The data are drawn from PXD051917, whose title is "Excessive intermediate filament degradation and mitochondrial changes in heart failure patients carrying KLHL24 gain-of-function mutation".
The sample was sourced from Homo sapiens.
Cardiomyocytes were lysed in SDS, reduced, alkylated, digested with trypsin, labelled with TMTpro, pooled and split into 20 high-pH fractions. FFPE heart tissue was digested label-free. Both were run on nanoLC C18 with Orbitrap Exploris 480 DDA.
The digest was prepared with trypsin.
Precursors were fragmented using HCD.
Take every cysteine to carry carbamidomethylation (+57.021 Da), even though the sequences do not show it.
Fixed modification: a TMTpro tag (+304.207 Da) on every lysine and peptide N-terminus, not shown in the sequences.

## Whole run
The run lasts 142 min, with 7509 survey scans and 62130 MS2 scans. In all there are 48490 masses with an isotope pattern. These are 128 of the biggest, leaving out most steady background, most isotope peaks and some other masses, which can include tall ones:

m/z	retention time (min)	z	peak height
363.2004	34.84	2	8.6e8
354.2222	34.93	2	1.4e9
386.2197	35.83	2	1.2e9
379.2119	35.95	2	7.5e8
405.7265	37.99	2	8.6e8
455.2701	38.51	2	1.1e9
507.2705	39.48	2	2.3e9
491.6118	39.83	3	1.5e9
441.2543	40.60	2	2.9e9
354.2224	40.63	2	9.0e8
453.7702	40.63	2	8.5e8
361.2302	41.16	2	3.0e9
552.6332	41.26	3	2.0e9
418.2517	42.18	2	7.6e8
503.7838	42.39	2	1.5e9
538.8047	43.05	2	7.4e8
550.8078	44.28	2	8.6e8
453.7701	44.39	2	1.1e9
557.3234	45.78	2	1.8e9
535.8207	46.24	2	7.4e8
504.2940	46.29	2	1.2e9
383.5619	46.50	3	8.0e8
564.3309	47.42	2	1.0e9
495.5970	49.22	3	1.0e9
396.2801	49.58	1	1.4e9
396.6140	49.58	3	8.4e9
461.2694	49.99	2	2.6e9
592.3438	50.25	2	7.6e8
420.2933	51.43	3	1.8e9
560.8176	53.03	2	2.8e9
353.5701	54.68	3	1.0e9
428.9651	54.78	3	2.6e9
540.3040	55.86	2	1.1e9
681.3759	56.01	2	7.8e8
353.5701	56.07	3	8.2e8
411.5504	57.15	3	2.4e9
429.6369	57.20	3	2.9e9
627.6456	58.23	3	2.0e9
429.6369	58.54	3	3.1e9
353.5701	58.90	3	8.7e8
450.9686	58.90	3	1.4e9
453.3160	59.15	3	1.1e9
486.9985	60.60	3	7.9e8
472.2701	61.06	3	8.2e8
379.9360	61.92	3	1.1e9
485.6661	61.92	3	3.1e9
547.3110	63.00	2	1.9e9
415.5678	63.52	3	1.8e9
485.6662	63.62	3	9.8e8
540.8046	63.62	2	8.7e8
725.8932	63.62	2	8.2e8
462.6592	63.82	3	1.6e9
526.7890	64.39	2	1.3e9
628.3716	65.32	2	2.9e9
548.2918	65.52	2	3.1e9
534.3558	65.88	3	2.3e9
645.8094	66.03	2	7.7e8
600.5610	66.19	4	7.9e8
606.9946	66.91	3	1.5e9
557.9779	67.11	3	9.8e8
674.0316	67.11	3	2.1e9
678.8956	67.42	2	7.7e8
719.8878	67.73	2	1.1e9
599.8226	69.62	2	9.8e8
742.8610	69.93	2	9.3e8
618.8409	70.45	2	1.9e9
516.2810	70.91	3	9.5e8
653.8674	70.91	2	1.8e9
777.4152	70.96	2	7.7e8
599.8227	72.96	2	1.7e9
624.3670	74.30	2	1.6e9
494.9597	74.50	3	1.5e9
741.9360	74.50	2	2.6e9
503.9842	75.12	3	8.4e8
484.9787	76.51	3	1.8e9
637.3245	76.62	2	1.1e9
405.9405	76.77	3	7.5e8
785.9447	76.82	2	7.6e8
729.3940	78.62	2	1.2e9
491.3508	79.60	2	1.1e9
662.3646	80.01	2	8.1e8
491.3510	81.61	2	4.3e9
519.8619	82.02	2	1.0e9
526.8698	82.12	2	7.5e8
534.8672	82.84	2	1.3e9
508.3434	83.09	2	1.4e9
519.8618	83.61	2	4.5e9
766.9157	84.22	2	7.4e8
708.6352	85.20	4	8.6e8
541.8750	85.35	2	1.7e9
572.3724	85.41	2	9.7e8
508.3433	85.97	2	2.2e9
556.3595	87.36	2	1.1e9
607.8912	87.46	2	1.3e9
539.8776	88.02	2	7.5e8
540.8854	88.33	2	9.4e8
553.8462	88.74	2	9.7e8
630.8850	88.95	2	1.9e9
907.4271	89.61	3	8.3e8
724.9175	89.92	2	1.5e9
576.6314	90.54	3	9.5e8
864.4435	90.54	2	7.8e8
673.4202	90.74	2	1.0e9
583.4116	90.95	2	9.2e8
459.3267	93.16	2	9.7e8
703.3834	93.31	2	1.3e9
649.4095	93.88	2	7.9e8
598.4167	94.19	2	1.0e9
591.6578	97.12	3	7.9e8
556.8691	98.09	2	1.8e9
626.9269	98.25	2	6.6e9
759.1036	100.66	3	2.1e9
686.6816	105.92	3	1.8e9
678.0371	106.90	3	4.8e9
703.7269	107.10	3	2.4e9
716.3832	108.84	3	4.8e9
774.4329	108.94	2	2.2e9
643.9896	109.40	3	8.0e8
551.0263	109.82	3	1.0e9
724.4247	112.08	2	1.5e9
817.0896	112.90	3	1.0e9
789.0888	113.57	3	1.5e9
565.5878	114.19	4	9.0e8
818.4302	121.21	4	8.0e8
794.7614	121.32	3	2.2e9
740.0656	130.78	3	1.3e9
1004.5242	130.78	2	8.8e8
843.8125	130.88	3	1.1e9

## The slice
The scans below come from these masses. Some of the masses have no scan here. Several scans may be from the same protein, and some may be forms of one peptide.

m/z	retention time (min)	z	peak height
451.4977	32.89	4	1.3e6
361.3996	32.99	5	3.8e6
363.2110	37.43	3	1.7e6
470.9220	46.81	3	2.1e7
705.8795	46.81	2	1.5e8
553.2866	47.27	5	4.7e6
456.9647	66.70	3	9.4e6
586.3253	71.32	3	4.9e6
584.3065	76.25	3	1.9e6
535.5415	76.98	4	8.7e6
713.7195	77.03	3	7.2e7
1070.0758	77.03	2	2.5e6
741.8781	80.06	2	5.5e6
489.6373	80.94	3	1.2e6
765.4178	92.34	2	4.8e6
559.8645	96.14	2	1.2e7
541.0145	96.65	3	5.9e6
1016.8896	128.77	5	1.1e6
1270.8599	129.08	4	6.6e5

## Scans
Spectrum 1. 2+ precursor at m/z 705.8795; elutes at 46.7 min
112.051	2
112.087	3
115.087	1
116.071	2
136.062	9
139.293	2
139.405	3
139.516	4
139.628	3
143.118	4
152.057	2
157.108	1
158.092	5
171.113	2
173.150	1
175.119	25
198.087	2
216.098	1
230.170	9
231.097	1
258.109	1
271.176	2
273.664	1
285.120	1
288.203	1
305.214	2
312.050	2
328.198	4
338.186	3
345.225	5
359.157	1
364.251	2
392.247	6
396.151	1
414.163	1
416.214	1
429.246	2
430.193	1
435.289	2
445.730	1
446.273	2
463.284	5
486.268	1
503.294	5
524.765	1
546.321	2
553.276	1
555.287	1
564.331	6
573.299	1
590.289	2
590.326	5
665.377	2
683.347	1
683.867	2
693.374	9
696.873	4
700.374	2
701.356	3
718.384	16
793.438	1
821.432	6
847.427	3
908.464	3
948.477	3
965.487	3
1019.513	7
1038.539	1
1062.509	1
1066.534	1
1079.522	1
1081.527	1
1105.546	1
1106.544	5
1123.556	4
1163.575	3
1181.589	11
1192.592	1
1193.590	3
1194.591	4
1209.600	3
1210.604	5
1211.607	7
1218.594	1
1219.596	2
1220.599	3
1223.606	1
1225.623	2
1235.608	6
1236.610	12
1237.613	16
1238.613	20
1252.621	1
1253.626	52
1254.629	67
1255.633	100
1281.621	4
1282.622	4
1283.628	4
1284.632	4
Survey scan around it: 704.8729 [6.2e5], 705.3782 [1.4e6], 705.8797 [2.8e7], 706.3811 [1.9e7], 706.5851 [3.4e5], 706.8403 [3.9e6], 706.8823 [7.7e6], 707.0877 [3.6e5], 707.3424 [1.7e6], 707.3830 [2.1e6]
Fragment ions: y1 = 175.119; y2 = 288.203; y3 = 345.225; y4 = 446.273; y5 = 503.294; y6 = 590.326; y7 = 718.384; y8 = 847.427; y9 = 948.477; y10 = 1019.513; b1 = 392.247; b2 = 463.284; b3 = 564.331; b4 = 693.374; b5 = 821.432; b6 = 908.464; b7 = 965.487; b8 = 1066.534; b9 = 1123.556; y1-H2O = 157.108; y1-NH3 = 158.092; y2-NH3 = 271.176; y3-NH3 = 328.198; y4-NH3 = 429.246; y5-NH3 = 486.268; y6-NH3 = 573.299; y7-H2O = 700.374; y7-NH3 = 701.356; b3-H2O = 546.321; b9-H2O = 1105.546; a1 = 364.251; a2 = 435.289; a4 = 665.377; a5 = 793.438; a8 = 1038.539; precursor-H2O 2+ = 696.873; internal GTG-H2O = 198.087; internal GTG = 216.098; internal TEQ = 359.157; internal ATEQ = 430.193; imm(R-NH3) = 112.087; tag ion = 305.214
Peptide: SATEQSGTGIR - 99%
Protein: Apoptosis-inducing factor 1, mitochondrial (AIFM1, O95831)

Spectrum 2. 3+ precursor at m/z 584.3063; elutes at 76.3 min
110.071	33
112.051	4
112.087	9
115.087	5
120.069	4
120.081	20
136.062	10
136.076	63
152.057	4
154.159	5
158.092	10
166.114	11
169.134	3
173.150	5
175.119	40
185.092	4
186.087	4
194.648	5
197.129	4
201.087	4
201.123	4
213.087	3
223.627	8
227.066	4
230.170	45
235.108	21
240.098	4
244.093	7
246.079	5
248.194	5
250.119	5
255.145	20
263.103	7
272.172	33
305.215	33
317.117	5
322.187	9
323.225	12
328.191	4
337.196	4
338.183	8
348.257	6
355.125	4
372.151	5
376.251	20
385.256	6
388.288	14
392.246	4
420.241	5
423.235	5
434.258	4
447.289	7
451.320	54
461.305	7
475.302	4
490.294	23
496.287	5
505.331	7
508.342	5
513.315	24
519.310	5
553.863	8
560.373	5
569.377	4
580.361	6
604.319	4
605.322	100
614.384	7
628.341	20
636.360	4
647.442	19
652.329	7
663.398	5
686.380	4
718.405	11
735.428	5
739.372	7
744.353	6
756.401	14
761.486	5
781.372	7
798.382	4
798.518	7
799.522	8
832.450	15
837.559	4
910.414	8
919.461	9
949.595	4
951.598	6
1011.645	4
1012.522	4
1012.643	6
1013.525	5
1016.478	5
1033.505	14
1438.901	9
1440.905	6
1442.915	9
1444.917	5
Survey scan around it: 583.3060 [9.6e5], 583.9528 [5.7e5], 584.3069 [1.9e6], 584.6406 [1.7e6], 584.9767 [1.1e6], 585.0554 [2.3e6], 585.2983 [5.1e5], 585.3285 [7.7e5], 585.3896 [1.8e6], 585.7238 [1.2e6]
Fragment ions: y1 = 175.119; y2 = 272.172; y3 = 385.256; y4 = 513.315; y5 = 628.341; y6 = 756.401; y7 = 919.461; y8 = 1033.505; b1 = 376.251; b2 = 490.294; b3 = 605.322; b4 = 718.405; b5 = 832.450; y1-NH3 = 158.092; y2-NH3 = 255.145; y4-NH3 = 496.287; y6-NH3 = 739.372; y8-NH3 = 1016.478; a1 = 348.257; internal QD = 244.093; internal QDQ = 372.151; imm(R-NH3) = 112.087; imm(Y) = 136.076; tag ion = 305.215
Peptide: ANDINYQDQIPR - 99%
Protein: Protein fem-1 homolog B (FEM1B, Q9UK73)

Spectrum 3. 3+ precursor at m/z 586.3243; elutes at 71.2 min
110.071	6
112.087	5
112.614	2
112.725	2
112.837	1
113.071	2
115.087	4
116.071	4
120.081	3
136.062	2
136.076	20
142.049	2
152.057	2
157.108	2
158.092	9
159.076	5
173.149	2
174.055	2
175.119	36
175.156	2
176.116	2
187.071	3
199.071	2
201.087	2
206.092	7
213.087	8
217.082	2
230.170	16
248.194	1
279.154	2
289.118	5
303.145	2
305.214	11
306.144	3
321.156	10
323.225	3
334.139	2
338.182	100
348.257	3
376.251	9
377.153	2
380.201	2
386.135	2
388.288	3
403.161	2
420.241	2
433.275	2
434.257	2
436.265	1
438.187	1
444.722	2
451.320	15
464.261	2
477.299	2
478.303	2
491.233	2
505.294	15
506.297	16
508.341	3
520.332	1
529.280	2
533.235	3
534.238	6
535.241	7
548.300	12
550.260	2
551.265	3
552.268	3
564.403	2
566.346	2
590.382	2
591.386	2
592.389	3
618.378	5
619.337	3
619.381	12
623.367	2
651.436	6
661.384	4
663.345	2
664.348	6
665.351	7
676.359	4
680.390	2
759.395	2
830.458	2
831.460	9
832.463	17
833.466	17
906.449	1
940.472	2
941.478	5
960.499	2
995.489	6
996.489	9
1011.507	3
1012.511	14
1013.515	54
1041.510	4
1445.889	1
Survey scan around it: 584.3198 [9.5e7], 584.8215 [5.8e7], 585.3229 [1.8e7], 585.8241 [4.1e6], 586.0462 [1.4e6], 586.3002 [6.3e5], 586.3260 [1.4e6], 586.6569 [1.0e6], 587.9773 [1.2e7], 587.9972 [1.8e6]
Fragment ions: y1 = 451.320; y2 = 564.403; y3 = 651.436; b1 = 420.241; b3 = 548.300; b4 = 619.337; b5 = 676.359; b7 = 906.449; b6-H2O = 759.395; tag ion = 305.214
Peptide: DAGAGTEAESLK - 90%
Protein: Glutamate-rich protein 5 (ERICH5, Q6P6B1)

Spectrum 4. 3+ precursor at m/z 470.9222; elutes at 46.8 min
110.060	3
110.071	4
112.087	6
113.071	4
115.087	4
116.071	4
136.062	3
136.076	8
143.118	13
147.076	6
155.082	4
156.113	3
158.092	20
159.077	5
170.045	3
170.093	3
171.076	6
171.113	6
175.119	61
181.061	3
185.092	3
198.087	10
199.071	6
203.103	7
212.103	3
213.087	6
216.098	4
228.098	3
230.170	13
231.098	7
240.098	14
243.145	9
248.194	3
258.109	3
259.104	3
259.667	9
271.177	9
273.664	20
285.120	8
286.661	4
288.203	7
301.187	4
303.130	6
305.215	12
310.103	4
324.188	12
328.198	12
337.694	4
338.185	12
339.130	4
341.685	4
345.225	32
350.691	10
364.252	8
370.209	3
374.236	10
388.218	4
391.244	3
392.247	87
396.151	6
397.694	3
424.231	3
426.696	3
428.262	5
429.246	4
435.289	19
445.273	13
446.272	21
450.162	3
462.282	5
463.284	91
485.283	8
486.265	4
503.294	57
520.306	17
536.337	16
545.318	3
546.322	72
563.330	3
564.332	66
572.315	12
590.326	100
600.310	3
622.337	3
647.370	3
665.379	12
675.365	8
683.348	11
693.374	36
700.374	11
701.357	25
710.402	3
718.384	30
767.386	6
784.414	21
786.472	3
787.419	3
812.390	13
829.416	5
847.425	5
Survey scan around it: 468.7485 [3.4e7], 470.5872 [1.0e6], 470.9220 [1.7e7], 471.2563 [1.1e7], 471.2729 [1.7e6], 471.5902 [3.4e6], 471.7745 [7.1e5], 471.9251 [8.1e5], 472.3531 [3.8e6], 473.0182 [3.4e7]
The same neutral mass as scan 1, in a different charge state and at about the same time. The peaks in common include that scan's y1, y2, y3, y4, y5, y6, y7 and y8.
Fragment ions: y1 = 175.119; y2 = 288.203; y3 = 345.225; y4 = 446.272; y5 = 503.294; y6 = 590.326; y7 = 718.384; y8 = 847.425; b1 = 392.247; b2 = 463.284; b3 = 564.332; b4 = 693.374; y1-NH3 = 158.092; y2-NH3 = 271.177; y3-NH3 = 328.198; y4-H2O = 428.262; y4-NH3 = 429.246; y5-H2O = 485.283; y5-NH3 = 486.265; y5-H2O 2+ = 243.145; y6-H2O = 572.315; y6-H2O 2+ = 286.661; y7-H2O = 700.374; y7-NH3 = 701.357; y7-H2O 2+ = 350.691; y8-H2O = 829.416; b2-H2O = 445.273; b3-H2O = 546.322; b4-H2O = 675.365; a1 = 364.252; a2 = 435.289; a3 = 536.337; a4 = 665.379; internal GI-CO = 143.118; internal GT = 159.077; internal GI = 171.113; internal QS-H2O = 198.087; internal TE-CO = 203.103; internal TE-H2O = 213.087; internal QS = 216.098; internal TE = 231.098; internal EQ-H2O = 240.098; internal EQ = 258.109; internal SGTG = 303.130; imm(R-NH3) = 112.087; tag ion = 305.215
Peptide: SATEQSGTGIR - 99%
Protein: Apoptosis-inducing factor 1, mitochondrial (AIFM1, O95831)

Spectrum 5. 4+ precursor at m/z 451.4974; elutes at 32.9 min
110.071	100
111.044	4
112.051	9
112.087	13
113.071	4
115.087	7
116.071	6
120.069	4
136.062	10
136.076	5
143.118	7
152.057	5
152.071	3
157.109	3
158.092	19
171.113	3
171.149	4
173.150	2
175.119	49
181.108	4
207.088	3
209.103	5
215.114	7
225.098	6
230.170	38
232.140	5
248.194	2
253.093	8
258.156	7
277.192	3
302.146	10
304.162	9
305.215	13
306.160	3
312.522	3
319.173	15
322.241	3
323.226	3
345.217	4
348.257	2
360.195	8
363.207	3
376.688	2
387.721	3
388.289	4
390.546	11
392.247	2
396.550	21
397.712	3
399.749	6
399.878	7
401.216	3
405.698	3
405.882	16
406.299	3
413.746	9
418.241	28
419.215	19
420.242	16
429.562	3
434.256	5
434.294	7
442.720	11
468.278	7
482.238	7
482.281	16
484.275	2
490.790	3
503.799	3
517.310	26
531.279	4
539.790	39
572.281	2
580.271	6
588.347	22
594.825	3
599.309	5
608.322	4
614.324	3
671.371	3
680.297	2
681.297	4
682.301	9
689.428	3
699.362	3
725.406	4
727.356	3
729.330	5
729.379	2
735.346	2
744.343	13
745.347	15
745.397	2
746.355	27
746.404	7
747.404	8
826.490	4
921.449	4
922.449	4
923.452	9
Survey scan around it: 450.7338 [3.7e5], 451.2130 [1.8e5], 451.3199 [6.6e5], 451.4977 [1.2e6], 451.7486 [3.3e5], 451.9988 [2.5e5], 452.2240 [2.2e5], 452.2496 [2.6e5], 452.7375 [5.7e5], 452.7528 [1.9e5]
Fragment ions: y1 = 175.119; y2 = 232.140; y3 = 319.173; y4 = 418.241; y5 = 517.310; y6 = 588.347; y7 = 725.406; y7 2+ = 363.207; b3 = 689.428; b3 2+ = 345.217; b4 = 826.490; b4 2+ = 413.746; b5 2+ = 482.281; b6 2+ = 539.790; b6 3+ = 360.195; b7 2+ = 608.322; b7 3+ = 405.882; b8 3+ = 429.562; y1-H2O = 157.109; y1-NH3 = 158.092; y2-NH3 = 215.114; y3-NH3 = 302.146; y4-NH3 = 401.216; b6-NH3 2+ = 531.279; b7-H2O 2+ = 599.309; internal AV-CO = 143.118; internal AV = 171.113; internal HA-CO = 181.108; internal HA = 209.103; internal HD-CO = 225.098; internal HD = 253.093; imm(H) = 110.071; imm(R-NH3) = 112.087; tag ion = 305.215
Peptide: RVEHHDHAVVSGR - 99%
Protein: Apoptosis-inducing factor 1, mitochondrial (AIFM1, O95831)

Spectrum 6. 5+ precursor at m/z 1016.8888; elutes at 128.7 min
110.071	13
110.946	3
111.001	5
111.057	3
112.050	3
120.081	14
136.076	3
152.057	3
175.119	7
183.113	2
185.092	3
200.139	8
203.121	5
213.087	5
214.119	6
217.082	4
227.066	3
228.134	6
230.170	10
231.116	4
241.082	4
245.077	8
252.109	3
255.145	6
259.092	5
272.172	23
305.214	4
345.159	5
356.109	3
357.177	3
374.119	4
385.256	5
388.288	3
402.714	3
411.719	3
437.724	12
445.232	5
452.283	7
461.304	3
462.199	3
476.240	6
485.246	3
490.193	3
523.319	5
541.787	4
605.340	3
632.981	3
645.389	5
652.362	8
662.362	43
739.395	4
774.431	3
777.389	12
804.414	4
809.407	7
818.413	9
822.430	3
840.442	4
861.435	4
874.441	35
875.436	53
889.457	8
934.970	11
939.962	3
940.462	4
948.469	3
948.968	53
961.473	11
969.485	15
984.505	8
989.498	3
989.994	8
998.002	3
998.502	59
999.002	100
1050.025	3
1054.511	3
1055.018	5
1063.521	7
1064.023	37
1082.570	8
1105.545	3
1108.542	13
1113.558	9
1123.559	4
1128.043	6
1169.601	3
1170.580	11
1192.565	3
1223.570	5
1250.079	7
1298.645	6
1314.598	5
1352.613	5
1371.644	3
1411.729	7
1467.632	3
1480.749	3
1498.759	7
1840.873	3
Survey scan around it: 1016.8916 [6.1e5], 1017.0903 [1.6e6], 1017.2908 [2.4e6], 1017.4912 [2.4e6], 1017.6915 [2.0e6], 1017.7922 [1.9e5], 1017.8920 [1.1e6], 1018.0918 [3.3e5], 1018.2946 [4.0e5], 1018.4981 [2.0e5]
Fragment ions: y1 = 175.119; y2 = 272.172; y3 = 385.256; y5 = 605.340; y6 = 662.362; y7 = 777.389; y8 = 874.441; y8 2+ = 437.724; y9 = 961.473; y10 = 1108.542; y11 = 1223.570; y12 = 1352.613; y13 = 1467.632; y15 2+ = 999.002; y16 2+ = 1063.521; y17 2+ = 1128.043; y18 2+ = 1192.565; y19 2+ = 1250.079; y20 2+ = 1314.598; b1 = 452.283; b2 = 523.319; b3 = 652.362; b4 = 739.395; b5 = 840.442; b6 = 969.485; b7 = 1082.570; b8 = 1169.601; b9 = 1298.645; b10 = 1411.729; b11 = 1498.759; b12 2+ = 818.413; b13 2+ = 875.436; b14 2+ = 948.968; b15 2+ = 998.502; b16 2+ = 1064.023; b17 2+ = 1113.558; b18 2+ = 1170.580; y2-NH3 = 255.145; y16-H2O 2+ = 1054.511; b5-H2O = 822.430; b11-H2O = 1480.749; b12-H2O 2+ = 809.407; b14-H2O 2+ = 939.962; b14-NH3 2+ = 940.462; b15-H2O 2+ = 989.498; b15-NH3 2+ = 989.994; b16-H2O 2+ = 1055.018; internal SP = 185.092; internal NL-CO = 200.139; internal VM-CO = 203.121; internal PD = 213.087; internal VN = 214.119; internal ES = 217.082; internal ED-H2O = 227.066; internal NL = 228.134; internal VM = 231.116; internal EE-H2O = 241.082; internal ED = 245.077; internal HN = 252.109; internal EE = 259.092; internal MVN = 345.159; internal EDE-H2O = 356.109; internal NLE = 357.177; internal EDE = 374.119; internal PDGGY = 490.193; internal PKD = 645.389; internal EPKD = 774.431; internal PKDED = 889.457; imm(H) = 110.071; imm(F) = 120.081; imm(Y) = 136.076; tag ion = 305.214
Peptide: FAESTEISELSHNFVMVNLEDEEEPKDEDFSPDGGYIPR - 99%
Protein: Thioredoxin domain-containing protein 12 (TXNDC12, O95881)

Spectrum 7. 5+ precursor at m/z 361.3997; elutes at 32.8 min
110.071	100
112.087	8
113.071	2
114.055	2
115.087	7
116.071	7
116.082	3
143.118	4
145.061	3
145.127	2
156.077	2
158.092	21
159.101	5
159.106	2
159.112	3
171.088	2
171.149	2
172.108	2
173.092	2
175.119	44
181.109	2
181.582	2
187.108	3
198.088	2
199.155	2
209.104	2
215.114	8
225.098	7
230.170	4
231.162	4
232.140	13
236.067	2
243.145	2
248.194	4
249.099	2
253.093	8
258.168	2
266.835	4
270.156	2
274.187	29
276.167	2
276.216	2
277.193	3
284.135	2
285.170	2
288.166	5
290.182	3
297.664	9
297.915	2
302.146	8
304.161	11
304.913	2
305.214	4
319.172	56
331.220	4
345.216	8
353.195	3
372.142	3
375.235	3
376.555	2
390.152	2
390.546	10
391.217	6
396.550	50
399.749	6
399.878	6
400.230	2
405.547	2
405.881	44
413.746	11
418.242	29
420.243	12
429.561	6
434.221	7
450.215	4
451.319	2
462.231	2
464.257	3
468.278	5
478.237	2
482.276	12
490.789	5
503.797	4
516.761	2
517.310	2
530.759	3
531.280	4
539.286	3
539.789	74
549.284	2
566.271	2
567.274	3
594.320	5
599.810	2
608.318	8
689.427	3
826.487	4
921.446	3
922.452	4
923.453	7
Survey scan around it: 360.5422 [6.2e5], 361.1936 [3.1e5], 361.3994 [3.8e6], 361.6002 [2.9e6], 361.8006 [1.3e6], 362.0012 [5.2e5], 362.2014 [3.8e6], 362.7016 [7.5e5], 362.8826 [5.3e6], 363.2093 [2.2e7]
Same neutral mass as scan 5, in a different charge state and at about the same time. The peaks in common include that scan's b7 2+, b7 3+, b8 3+, y1, y2, y3, y4 and y5.
Fragment ions: y1 = 175.119; y2 = 232.140; y3 = 319.172; y4 = 418.242; y5 = 517.310; b1 2+ = 231.162; b3 = 689.427; b3 2+ = 345.216; b4 = 826.487; b4 2+ = 413.746; b4 3+ = 276.167; b5 2+ = 482.276; b6 2+ = 539.789; b7 2+ = 608.318; b7 3+ = 405.881; b8 3+ = 429.561; y1-NH3 = 158.092; y2-NH3 = 215.114; y3-NH3 = 302.146; y4-H2O = 400.230; b6-NH3 2+ = 531.280; b7-NH3 2+ = 599.810; internal SG = 145.061; internal VS-CO = 159.112; internal HA-CO = 181.109; internal VS = 187.108; internal HA = 209.104; internal HD-CO = 225.098; internal HD = 253.093; internal HHD = 390.152; imm(H) = 110.071; imm(R-NH3) = 112.087; tag ion = 305.214
Peptide: RVEHHDHAVVSGR - 99%
Protein: Apoptosis-inducing factor 1, mitochondrial (AIFM1, O95831)

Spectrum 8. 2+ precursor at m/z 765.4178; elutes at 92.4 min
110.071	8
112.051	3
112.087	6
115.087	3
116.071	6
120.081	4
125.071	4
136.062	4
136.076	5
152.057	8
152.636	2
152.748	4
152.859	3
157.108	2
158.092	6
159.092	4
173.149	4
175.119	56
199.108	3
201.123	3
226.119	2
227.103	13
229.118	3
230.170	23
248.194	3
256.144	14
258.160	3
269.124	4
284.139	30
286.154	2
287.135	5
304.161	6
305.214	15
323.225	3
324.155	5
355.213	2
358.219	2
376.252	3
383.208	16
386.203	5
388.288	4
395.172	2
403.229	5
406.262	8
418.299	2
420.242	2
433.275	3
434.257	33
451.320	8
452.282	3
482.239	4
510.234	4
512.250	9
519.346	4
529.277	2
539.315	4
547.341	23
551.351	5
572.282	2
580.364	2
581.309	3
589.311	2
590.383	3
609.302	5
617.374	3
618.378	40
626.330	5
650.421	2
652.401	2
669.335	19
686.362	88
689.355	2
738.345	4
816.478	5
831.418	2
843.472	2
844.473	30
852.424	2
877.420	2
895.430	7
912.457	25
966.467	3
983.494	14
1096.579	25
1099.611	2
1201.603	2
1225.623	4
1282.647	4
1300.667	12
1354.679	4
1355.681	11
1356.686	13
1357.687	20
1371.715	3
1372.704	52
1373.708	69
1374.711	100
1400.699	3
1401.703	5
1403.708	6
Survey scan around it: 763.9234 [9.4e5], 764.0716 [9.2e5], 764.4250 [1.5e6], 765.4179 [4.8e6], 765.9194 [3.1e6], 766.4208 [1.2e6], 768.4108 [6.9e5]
Fragment ions: y1 = 175.119; y2 = 304.161; y3 = 403.229; y4 = 589.311; y5 = 686.362; y7 = 912.457; y8 = 983.494; y9 = 1096.579; b1 = 434.257; b2 = 547.341; b3 = 618.378; b5 = 844.473; y1-H2O = 157.108; y1-NH3 = 158.092; y2-H2O = 286.154; y2-NH3 = 287.135; y3-NH3 = 386.203; y4-NH3 = 572.282; y5-NH3 = 669.335; y7-NH3 = 895.430; y8-NH3 = 966.467; a1 = 406.262; a2 = 519.346; a3 = 590.383; a5 = 816.478; internal PE-CO = 199.108; internal VE-CO = 201.123; internal PE = 227.103; internal VE = 229.118; internal PW-CO = 256.144; internal PW = 284.139; internal PEP = 324.155; internal PWV = 383.208; internal PEPW = 510.234; internal EPWV = 512.250; internal PEPWV = 609.302; internal PEPWVE = 738.345; imm(R-NH3) = 112.087; imm(W) = 159.092; tag ion = 305.214
Peptide: ELAPEPWVER - 99%
Protein: Protein HGH1 homolog (HGH1, Q9BTY7)

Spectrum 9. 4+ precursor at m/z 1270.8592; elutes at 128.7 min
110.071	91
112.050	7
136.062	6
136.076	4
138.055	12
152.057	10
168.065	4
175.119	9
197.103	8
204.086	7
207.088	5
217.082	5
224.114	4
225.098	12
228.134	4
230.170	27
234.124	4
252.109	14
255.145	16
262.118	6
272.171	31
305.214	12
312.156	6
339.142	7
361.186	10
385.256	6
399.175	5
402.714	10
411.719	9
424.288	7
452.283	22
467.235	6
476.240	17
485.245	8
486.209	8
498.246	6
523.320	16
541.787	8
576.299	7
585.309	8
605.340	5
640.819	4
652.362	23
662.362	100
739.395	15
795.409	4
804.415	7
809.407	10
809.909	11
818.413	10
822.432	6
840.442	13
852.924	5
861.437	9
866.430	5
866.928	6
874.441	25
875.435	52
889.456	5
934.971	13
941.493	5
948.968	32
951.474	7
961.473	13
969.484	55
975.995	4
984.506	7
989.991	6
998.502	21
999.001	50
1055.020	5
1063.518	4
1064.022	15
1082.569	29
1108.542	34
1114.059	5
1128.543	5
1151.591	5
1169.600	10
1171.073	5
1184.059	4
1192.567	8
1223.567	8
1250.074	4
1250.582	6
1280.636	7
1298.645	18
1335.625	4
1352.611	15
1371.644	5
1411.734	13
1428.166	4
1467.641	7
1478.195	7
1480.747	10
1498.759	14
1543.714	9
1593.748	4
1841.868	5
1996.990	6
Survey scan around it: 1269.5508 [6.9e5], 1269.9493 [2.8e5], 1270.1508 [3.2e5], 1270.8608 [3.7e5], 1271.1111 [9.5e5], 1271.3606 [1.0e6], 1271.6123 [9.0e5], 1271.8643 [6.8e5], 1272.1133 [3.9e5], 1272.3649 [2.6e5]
The same neutral mass as scan 6, in a different charge state and at about the same time. Shared peaks include scan 6's y10, y11, y12, y13, y15 2+, y16 2+, y18 2+ and y19 2+.
Fragment ions: y1 = 175.119; y2 = 272.171; y3 = 385.256; y5 = 605.340; y6 = 662.362; y8 = 874.441; y9 = 961.473; y10 = 1108.542; y11 = 1223.567; y12 = 1352.611; y13 = 1467.641; y15 = 1996.990; y15 2+ = 999.001; y16 2+ = 1063.518; y18 2+ = 1192.567; y19 2+ = 1250.074; y22 2+ = 1428.166; y38 3+ = 1543.714; b1 = 452.283; b2 = 523.320; b3 = 652.362; b4 = 739.395; b5 = 840.442; b6 = 969.484; b7 = 1082.569; b8 = 1169.600; b9 = 1298.645; b10 = 1411.734; b11 = 1498.759; b12 2+ = 818.413; b13 2+ = 875.435; b14 2+ = 948.968; b15 2+ = 998.502; b16 2+ = 1064.022; b23 2+ = 1478.195; y2-NH3 = 255.145; y18-NH3 2+ = 1184.059; b5-H2O = 822.432; b6-H2O = 951.474; b8-H2O = 1151.591; b9-H2O = 1280.636; b11-H2O = 1480.747; b12-H2O 2+ = 809.407; b13-H2O 2+ = 866.430; b13-NH3 2+ = 866.928; b15-NH3 2+ = 989.991; b16-H2O 2+ = 1055.020; a1 = 424.288; a6 = 941.493; internal SH-CO = 197.103; internal SH-H2O = 207.088; internal ES = 217.082; internal HN-CO = 224.114; internal SH = 225.098; internal NL = 228.134; internal NF-CO = 234.124; internal HN = 252.109; internal NF = 262.118; internal SHN = 339.142; internal NFV = 361.186; internal HNF = 399.175; internal SHNF = 486.209; internal HNFV = 498.246; internal PKDED = 889.456; imm(H) = 110.071; imm(Y) = 136.076; tag ion = 305.214; b12-H2O 2+ M+1 = 809.909; y19 2+ M+1 = 1250.582
Peptide: FAESTEISELSHNFVMVNLEDEEEPKDEDFSPDGGYIPR - 99%
Protein: Thioredoxin domain-containing protein 12 (TXNDC12, O95881)

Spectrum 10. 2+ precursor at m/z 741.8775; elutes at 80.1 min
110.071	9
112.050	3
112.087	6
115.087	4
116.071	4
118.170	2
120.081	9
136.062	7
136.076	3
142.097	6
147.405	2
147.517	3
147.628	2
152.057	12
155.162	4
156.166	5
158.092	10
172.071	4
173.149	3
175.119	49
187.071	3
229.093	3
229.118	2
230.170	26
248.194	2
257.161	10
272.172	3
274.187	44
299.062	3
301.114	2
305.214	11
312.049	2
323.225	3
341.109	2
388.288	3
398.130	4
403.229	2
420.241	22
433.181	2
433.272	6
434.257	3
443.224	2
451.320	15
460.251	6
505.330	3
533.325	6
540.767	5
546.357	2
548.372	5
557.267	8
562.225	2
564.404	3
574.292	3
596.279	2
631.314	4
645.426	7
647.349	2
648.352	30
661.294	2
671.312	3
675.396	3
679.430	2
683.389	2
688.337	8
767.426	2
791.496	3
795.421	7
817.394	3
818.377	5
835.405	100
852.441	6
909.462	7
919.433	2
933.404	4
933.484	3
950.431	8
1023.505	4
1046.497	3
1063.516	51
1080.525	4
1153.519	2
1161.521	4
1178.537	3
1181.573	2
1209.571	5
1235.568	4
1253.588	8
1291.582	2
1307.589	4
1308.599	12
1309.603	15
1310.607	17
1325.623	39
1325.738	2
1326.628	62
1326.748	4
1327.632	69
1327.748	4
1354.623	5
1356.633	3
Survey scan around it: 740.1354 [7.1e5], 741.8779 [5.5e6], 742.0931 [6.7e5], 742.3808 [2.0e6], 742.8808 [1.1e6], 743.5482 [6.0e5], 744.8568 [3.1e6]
Fragment ions: y1 = 175.119; y2 = 274.187; y3 = 403.229; y4 = 460.251; y5 = 574.292; y6 = 631.314; y7 = 688.337; y8 = 835.405; y9 = 950.431; y10 = 1063.516; b1 = 420.241; b2 = 533.325; b3 = 648.352; b4 = 795.421; b5 = 852.441; b6 = 909.462; b7 = 1023.505; b8 = 1080.525; b9 = 1209.571; y1-NH3 = 158.092; y2-NH3 = 257.161; y4-NH3 = 443.224; y5-NH3 = 557.267; y7-NH3 = 671.312; y8-H2O = 817.394; y8-NH3 = 818.377; y9-NH3 = 933.404; y10-NH3 = 1046.497; a2 = 505.330; a4 = 767.426; a9 = 1181.573; internal GN = 172.071; internal GE = 187.071; internal GGN = 229.093; internal LD = 229.118; internal NGE = 301.114; imm(R-NH3) = 112.087; imm(F) = 120.081; tag ion = 305.214
Peptide: DLDFGGNGEVR - 99%
Protein: Protocadherin gamma-B6 (PCDHGB6, Q9Y5F9)

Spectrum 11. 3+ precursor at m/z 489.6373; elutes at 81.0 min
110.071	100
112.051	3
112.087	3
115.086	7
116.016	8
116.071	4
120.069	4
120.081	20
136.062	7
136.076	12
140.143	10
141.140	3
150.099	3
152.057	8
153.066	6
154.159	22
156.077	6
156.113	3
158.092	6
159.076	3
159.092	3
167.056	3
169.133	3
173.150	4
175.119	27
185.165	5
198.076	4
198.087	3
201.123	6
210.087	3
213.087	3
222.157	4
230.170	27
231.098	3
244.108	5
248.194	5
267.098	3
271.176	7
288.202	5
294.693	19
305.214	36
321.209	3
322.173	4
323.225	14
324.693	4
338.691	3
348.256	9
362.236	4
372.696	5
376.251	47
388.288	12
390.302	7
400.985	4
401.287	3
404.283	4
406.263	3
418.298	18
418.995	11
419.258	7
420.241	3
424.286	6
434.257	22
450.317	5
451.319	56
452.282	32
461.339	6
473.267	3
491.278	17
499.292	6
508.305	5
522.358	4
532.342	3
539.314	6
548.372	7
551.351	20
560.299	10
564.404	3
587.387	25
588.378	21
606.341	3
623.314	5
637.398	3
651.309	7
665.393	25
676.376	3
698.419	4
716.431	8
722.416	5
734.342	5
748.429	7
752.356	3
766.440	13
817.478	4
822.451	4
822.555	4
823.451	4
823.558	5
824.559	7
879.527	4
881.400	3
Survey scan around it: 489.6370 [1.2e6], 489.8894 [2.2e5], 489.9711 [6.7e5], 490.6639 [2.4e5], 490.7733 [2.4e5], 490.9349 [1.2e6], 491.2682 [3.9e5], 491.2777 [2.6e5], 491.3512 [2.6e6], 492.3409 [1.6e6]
Fragment ions: y1 = 451.319; y2 = 588.378; y2 2+ = 294.693; b1 = 452.282; b2 = 551.351; b3 = 665.393; b4 = 766.440; b5 = 879.527; b4-H2O = 748.429; a1 = 424.286; a3 = 637.398; imm(H) = 110.071; imm(F) = 120.081; tag ion = 305.214
Peptide: FVNTLHK - 95%
Protein: Solute carrier family 15 member 2 (SLC15A2, Q16348)

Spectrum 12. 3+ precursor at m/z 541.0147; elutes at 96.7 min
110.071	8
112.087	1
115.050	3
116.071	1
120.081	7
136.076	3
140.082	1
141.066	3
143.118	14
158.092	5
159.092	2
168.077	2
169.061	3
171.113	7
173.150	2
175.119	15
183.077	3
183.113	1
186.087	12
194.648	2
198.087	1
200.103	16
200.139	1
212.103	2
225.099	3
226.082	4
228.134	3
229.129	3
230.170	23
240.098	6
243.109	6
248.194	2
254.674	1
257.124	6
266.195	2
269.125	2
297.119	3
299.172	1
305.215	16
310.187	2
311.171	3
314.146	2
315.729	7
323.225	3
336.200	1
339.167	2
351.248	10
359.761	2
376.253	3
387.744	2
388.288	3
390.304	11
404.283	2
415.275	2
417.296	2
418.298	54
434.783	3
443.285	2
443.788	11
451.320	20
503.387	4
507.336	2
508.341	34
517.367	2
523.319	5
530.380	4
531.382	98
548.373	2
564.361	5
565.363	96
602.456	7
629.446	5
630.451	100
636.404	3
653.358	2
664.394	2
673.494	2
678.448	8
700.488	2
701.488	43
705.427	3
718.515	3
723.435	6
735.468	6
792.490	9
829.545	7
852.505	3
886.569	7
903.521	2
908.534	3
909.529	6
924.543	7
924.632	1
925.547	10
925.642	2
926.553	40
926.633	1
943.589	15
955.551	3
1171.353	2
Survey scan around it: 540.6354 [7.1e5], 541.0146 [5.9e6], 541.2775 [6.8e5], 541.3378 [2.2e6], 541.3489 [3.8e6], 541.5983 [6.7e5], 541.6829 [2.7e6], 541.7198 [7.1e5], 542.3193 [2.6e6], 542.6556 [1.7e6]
Fragment ions: y1 = 451.320; y2 = 508.341; y2 2+ = 254.674; y3 = 565.363; y4 = 678.448; y5 = 735.468; y6 = 792.490; b1 = 418.298; b2 = 531.382; b3 = 630.451; b4 = 701.488; b5 = 829.545; b6 = 886.569; b7 = 943.589; y7-NH3 = 903.521; a1 = 390.304; a2 = 503.387; a3 = 602.456; a4 = 673.494; internal GG = 115.050; internal VA-CO = 143.118; internal QG-CO = 158.092; internal VA = 171.113; internal QG = 186.087; internal AQ = 200.103; internal GGL = 228.134; internal QGG = 243.109; internal AQG = 257.124; internal VAQ = 299.172; internal AQGG = 314.146; tag ion = 305.215
Peptide: ILVAQGGLGGK - 99%
Protein: GTP-binding protein 10 (GTPBP10, A4D1E9)

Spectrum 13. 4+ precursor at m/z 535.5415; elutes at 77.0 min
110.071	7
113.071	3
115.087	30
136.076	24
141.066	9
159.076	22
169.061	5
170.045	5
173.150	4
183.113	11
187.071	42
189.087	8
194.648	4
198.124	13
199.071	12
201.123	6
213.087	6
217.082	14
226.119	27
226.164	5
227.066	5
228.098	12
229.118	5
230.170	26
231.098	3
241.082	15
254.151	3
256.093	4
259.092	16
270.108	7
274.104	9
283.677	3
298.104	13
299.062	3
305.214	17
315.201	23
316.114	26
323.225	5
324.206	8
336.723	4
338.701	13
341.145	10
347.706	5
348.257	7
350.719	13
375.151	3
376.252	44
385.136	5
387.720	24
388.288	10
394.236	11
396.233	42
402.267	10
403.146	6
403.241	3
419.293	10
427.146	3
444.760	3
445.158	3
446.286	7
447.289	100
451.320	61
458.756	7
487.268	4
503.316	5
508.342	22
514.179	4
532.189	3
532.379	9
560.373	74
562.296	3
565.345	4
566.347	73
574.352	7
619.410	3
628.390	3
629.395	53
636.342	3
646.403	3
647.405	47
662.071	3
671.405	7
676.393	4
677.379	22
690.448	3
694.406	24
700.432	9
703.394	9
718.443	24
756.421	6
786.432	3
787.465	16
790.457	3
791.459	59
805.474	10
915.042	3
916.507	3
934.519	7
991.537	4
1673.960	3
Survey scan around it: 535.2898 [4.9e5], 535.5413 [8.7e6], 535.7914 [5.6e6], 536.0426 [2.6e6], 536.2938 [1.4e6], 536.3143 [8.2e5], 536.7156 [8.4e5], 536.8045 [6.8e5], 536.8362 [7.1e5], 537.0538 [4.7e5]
Fragment ions: y1 = 451.320; y1 2+ = 226.164; y2 = 566.347; y2 2+ = 283.677; y3 = 694.406; y3 2+ = 347.706; y4 = 791.459; y4 2+ = 396.233; b1 = 376.252; b2 = 447.289; b3 = 560.373; b4 = 647.405; b5 = 718.443; b6 = 805.474; b7 = 934.519; b8 = 991.537; y3-H2O = 676.393; y3-NH3 = 677.379; y3-H2O 2+ = 338.701; y4-NH3 2+ = 387.720; b4-H2O = 629.395; b5-H2O = 700.432; b6-H2O = 787.465; b7-H2O = 916.507; a1 = 348.257; a2 = 419.293; a3 = 532.379; a4 = 619.410; a5 = 690.448; internal SA-H2O = 141.066; internal SA = 159.076; internal EG-H2O = 169.061; internal LS-H2O = 183.113; internal EG = 187.071; internal SE-CO = 189.087; internal PQ-CO = 198.124; internal SE-H2O = 199.071; internal LS = 201.123; internal SE = 217.082; internal PQ = 226.119; internal EV = 229.118; internal EE-CO = 231.098; internal EE-H2O = 241.082; internal SEG-H2O = 256.093; internal EE = 259.092; internal SEG = 274.104; internal EGE-H2O = 298.104; internal EGE = 316.114; internal PQD = 341.145; internal SASE = 375.151; internal SEGE = 403.146; internal EGEE = 445.158; tag ion = 305.214
Peptide: AALSASEGEEVPQDK - 99%
Protein: Apoptosis-inducing factor 1, mitochondrial (AIFM1, O95831)

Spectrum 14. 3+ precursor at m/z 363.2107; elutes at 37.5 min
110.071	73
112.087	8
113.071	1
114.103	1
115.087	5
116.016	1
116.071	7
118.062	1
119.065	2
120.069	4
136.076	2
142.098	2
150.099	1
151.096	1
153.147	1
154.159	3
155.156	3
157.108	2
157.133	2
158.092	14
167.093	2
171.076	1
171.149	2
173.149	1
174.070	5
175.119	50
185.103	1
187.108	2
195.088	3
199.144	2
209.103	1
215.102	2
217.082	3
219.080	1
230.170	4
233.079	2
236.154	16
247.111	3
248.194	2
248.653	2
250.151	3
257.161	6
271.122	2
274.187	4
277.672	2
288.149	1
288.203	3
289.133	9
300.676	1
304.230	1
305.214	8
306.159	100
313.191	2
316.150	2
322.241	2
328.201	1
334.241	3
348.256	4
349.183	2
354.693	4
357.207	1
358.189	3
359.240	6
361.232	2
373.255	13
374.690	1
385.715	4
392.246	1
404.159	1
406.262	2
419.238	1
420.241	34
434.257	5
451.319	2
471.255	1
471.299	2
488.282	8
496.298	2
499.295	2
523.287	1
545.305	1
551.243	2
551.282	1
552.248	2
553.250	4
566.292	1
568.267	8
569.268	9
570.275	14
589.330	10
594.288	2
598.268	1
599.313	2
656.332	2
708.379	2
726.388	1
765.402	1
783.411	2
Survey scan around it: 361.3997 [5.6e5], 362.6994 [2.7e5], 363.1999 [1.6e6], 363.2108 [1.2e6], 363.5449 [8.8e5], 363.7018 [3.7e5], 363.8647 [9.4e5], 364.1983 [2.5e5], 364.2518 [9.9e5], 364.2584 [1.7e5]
Fragment ions: y1 = 175.119; y2 = 274.187; y3 = 373.255; y4 = 488.282; y5 = 589.330; y6 = 726.388; b2 = 499.295; b2 2+ = 250.151; b3 2+ = 300.676; b4 2+ = 358.189; y1-H2O = 157.108; y1-NH3 = 158.092; y2-NH3 = 257.161; y4-NH3 = 471.255; y6-H2O = 708.379; y6-H2O 2+ = 354.693; b4-H2O 2+ = 349.183; a1 = 334.241; a2 = 471.299; precursor-H2O 3+ = 357.207; internal TDV = 316.150; imm(H) = 110.071; imm(R-NH3) = 112.087; tag ion = 305.214
Peptide: GHTDVVR - 99%
Protein: Protein fem-1 homolog B (FEM1B, Q9UK73)

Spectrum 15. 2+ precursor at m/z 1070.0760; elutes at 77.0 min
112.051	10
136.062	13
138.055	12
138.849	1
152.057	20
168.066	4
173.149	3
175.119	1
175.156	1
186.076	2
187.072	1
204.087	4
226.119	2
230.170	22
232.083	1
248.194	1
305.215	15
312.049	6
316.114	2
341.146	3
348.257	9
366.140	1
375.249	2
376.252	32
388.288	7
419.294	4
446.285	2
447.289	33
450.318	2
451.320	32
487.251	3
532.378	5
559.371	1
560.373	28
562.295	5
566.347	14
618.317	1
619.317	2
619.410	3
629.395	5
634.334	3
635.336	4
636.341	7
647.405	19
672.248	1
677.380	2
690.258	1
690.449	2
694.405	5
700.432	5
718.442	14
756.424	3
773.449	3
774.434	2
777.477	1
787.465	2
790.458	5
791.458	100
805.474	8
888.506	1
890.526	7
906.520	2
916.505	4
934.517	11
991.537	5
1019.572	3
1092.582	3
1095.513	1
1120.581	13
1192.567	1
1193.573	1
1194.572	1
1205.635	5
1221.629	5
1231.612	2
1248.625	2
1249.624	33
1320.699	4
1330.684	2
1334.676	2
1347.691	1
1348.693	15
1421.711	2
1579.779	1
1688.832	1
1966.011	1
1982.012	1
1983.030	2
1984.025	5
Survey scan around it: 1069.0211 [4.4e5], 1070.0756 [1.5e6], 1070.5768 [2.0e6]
Same neutral mass as scan 13, in a different charge state and at about the same time. The peaks in common include scan 13's b5, b6, b7, b8, y1, y2, y3 and y4.
Fragment ions: y1 = 451.320; y2 = 566.347; y3 = 694.405; y4 = 791.458; y5 = 890.526; y6 = 1019.572; y8 = 1205.635; y9 = 1334.676; y10 = 1421.711; y12 = 1579.779; b1 = 376.252; b2 = 447.289; b3 = 560.373; b4 = 647.405; b5 = 718.442; b6 = 805.474; b7 = 934.517; b8 = 991.537; b9 = 1120.581; b10 = 1249.624; b11 = 1348.693; b14 = 1688.832; y3-NH3 = 677.380; y4-H2O = 773.449; y4-NH3 = 774.434; b4-H2O = 629.395; b5-H2O = 700.432; b6-H2O = 787.465; b7-H2O = 916.505; b10-H2O = 1231.612; b11-H2O = 1330.684; a1 = 348.257; a2 = 419.294; a3 = 532.378; a4 = 619.410; a5 = 690.449; a6 = 777.477; a7 = 906.520; a9 = 1092.582; a10 = 1221.629; a11 = 1320.699; internal EG = 187.072; internal PQ = 226.119; internal EGE = 316.114; internal PQD = 341.146; tag ion = 305.215
Peptide: AALSASEGEEVPQDK - 99%
Protein: Apoptosis-inducing factor 1, mitochondrial (AIFM1, O95831)

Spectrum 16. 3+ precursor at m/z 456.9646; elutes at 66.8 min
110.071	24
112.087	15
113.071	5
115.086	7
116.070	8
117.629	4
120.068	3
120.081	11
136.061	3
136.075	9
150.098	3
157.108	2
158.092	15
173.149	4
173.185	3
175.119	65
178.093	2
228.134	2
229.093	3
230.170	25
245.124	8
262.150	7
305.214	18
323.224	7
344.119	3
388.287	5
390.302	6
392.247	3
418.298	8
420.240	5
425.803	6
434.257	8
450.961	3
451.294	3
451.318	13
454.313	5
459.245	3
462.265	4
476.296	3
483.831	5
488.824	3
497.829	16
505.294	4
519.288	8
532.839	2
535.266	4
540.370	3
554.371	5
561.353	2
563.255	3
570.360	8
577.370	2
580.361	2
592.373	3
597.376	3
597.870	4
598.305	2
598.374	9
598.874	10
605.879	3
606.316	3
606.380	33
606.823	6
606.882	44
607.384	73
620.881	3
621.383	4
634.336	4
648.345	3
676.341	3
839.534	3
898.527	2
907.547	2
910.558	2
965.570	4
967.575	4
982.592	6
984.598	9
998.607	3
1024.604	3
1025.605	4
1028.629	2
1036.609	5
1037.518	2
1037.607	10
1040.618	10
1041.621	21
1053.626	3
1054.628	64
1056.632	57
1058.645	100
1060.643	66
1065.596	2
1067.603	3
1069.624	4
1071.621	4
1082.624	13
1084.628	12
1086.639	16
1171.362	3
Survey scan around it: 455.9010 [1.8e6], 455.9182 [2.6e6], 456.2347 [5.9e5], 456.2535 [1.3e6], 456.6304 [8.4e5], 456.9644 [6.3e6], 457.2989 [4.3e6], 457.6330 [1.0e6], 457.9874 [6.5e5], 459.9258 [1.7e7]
Fragment ions: y1 = 175.119; y2 = 262.150; y4 = 462.265; y5 = 519.288; y6 2+ = 476.296; b1 = 418.298; b2 2+ = 425.803; b3 2+ = 454.313; b4 2+ = 497.829; b5 2+ = 554.371; y1-H2O = 157.108; y1-NH3 = 158.092; y2-NH3 = 245.124; b4-H2O 2+ = 488.824; a1 = 390.302; precursor-H2O 3+ = 450.961; imm(R-NH3) = 112.087; tag ion = 305.214; precursor-H2O 3+ M+1 = 451.294
Peptide: LKGSLSR - 99%
Protein: NADH dehydrogenase [ubiquinone] flavoprotein 1, mitochondrial (NDUFV1, P49821)

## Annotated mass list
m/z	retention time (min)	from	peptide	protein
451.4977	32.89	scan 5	RVEHHDHAVVSGR	AIFM1
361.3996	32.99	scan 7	RVEHHDHAVVSGR	AIFM1
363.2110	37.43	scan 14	GHTDVVR	FEM1B
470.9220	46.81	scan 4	SATEQSGTGIR	AIFM1
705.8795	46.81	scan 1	SATEQSGTGIR	AIFM1
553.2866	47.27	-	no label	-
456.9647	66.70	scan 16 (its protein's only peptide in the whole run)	LKGSLSR	NDUFV1 (rests on one peptide)
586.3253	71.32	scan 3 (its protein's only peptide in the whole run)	DAGAGTEAESLK	ERICH5 (rests on one peptide)
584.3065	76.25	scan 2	ANDINYQDQIPR	FEM1B
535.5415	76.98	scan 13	AALSASEGEEVPQDK	AIFM1
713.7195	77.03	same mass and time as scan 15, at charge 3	AALSASEGEEVPQDK	AIFM1
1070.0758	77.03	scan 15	AALSASEGEEVPQDK	AIFM1
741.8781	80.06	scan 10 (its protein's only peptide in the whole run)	DLDFGGNGEVR	PCDHGB6 (rests on one peptide)
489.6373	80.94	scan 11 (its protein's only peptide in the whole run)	FVNTLHK	SLC15A2 (rests on one peptide)
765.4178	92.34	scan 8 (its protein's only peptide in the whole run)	ELAPEPWVER	HGH1 (rests on one peptide)
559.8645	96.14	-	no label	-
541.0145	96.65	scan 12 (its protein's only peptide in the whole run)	ILVAQGGLGGK	GTPBP10 (rests on one peptide)
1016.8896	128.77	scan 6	FAESTEISELSHNFVMVNLEDEEEPKDEDFSPDGGYIPR	TXNDC12
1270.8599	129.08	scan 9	FAESTEISELSHNFVMVNLEDEEEPKDEDFSPDGGYIPR	TXNDC12

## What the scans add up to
- Scans 1, 4, 5, 7, 13 and 15: 3 peptides of Apoptosis-inducing factor 1, mitochondrial (AIFM1, O95831). These scans cover residues 113-127, 451-463 and 519-529 of its 613 residues.
- Scans 2 and 14: 2 peptides of Protein fem-1 homolog B (FEM1B, Q9UK73). These scans cover residues 165-171 and 607-618 of its 627 residues.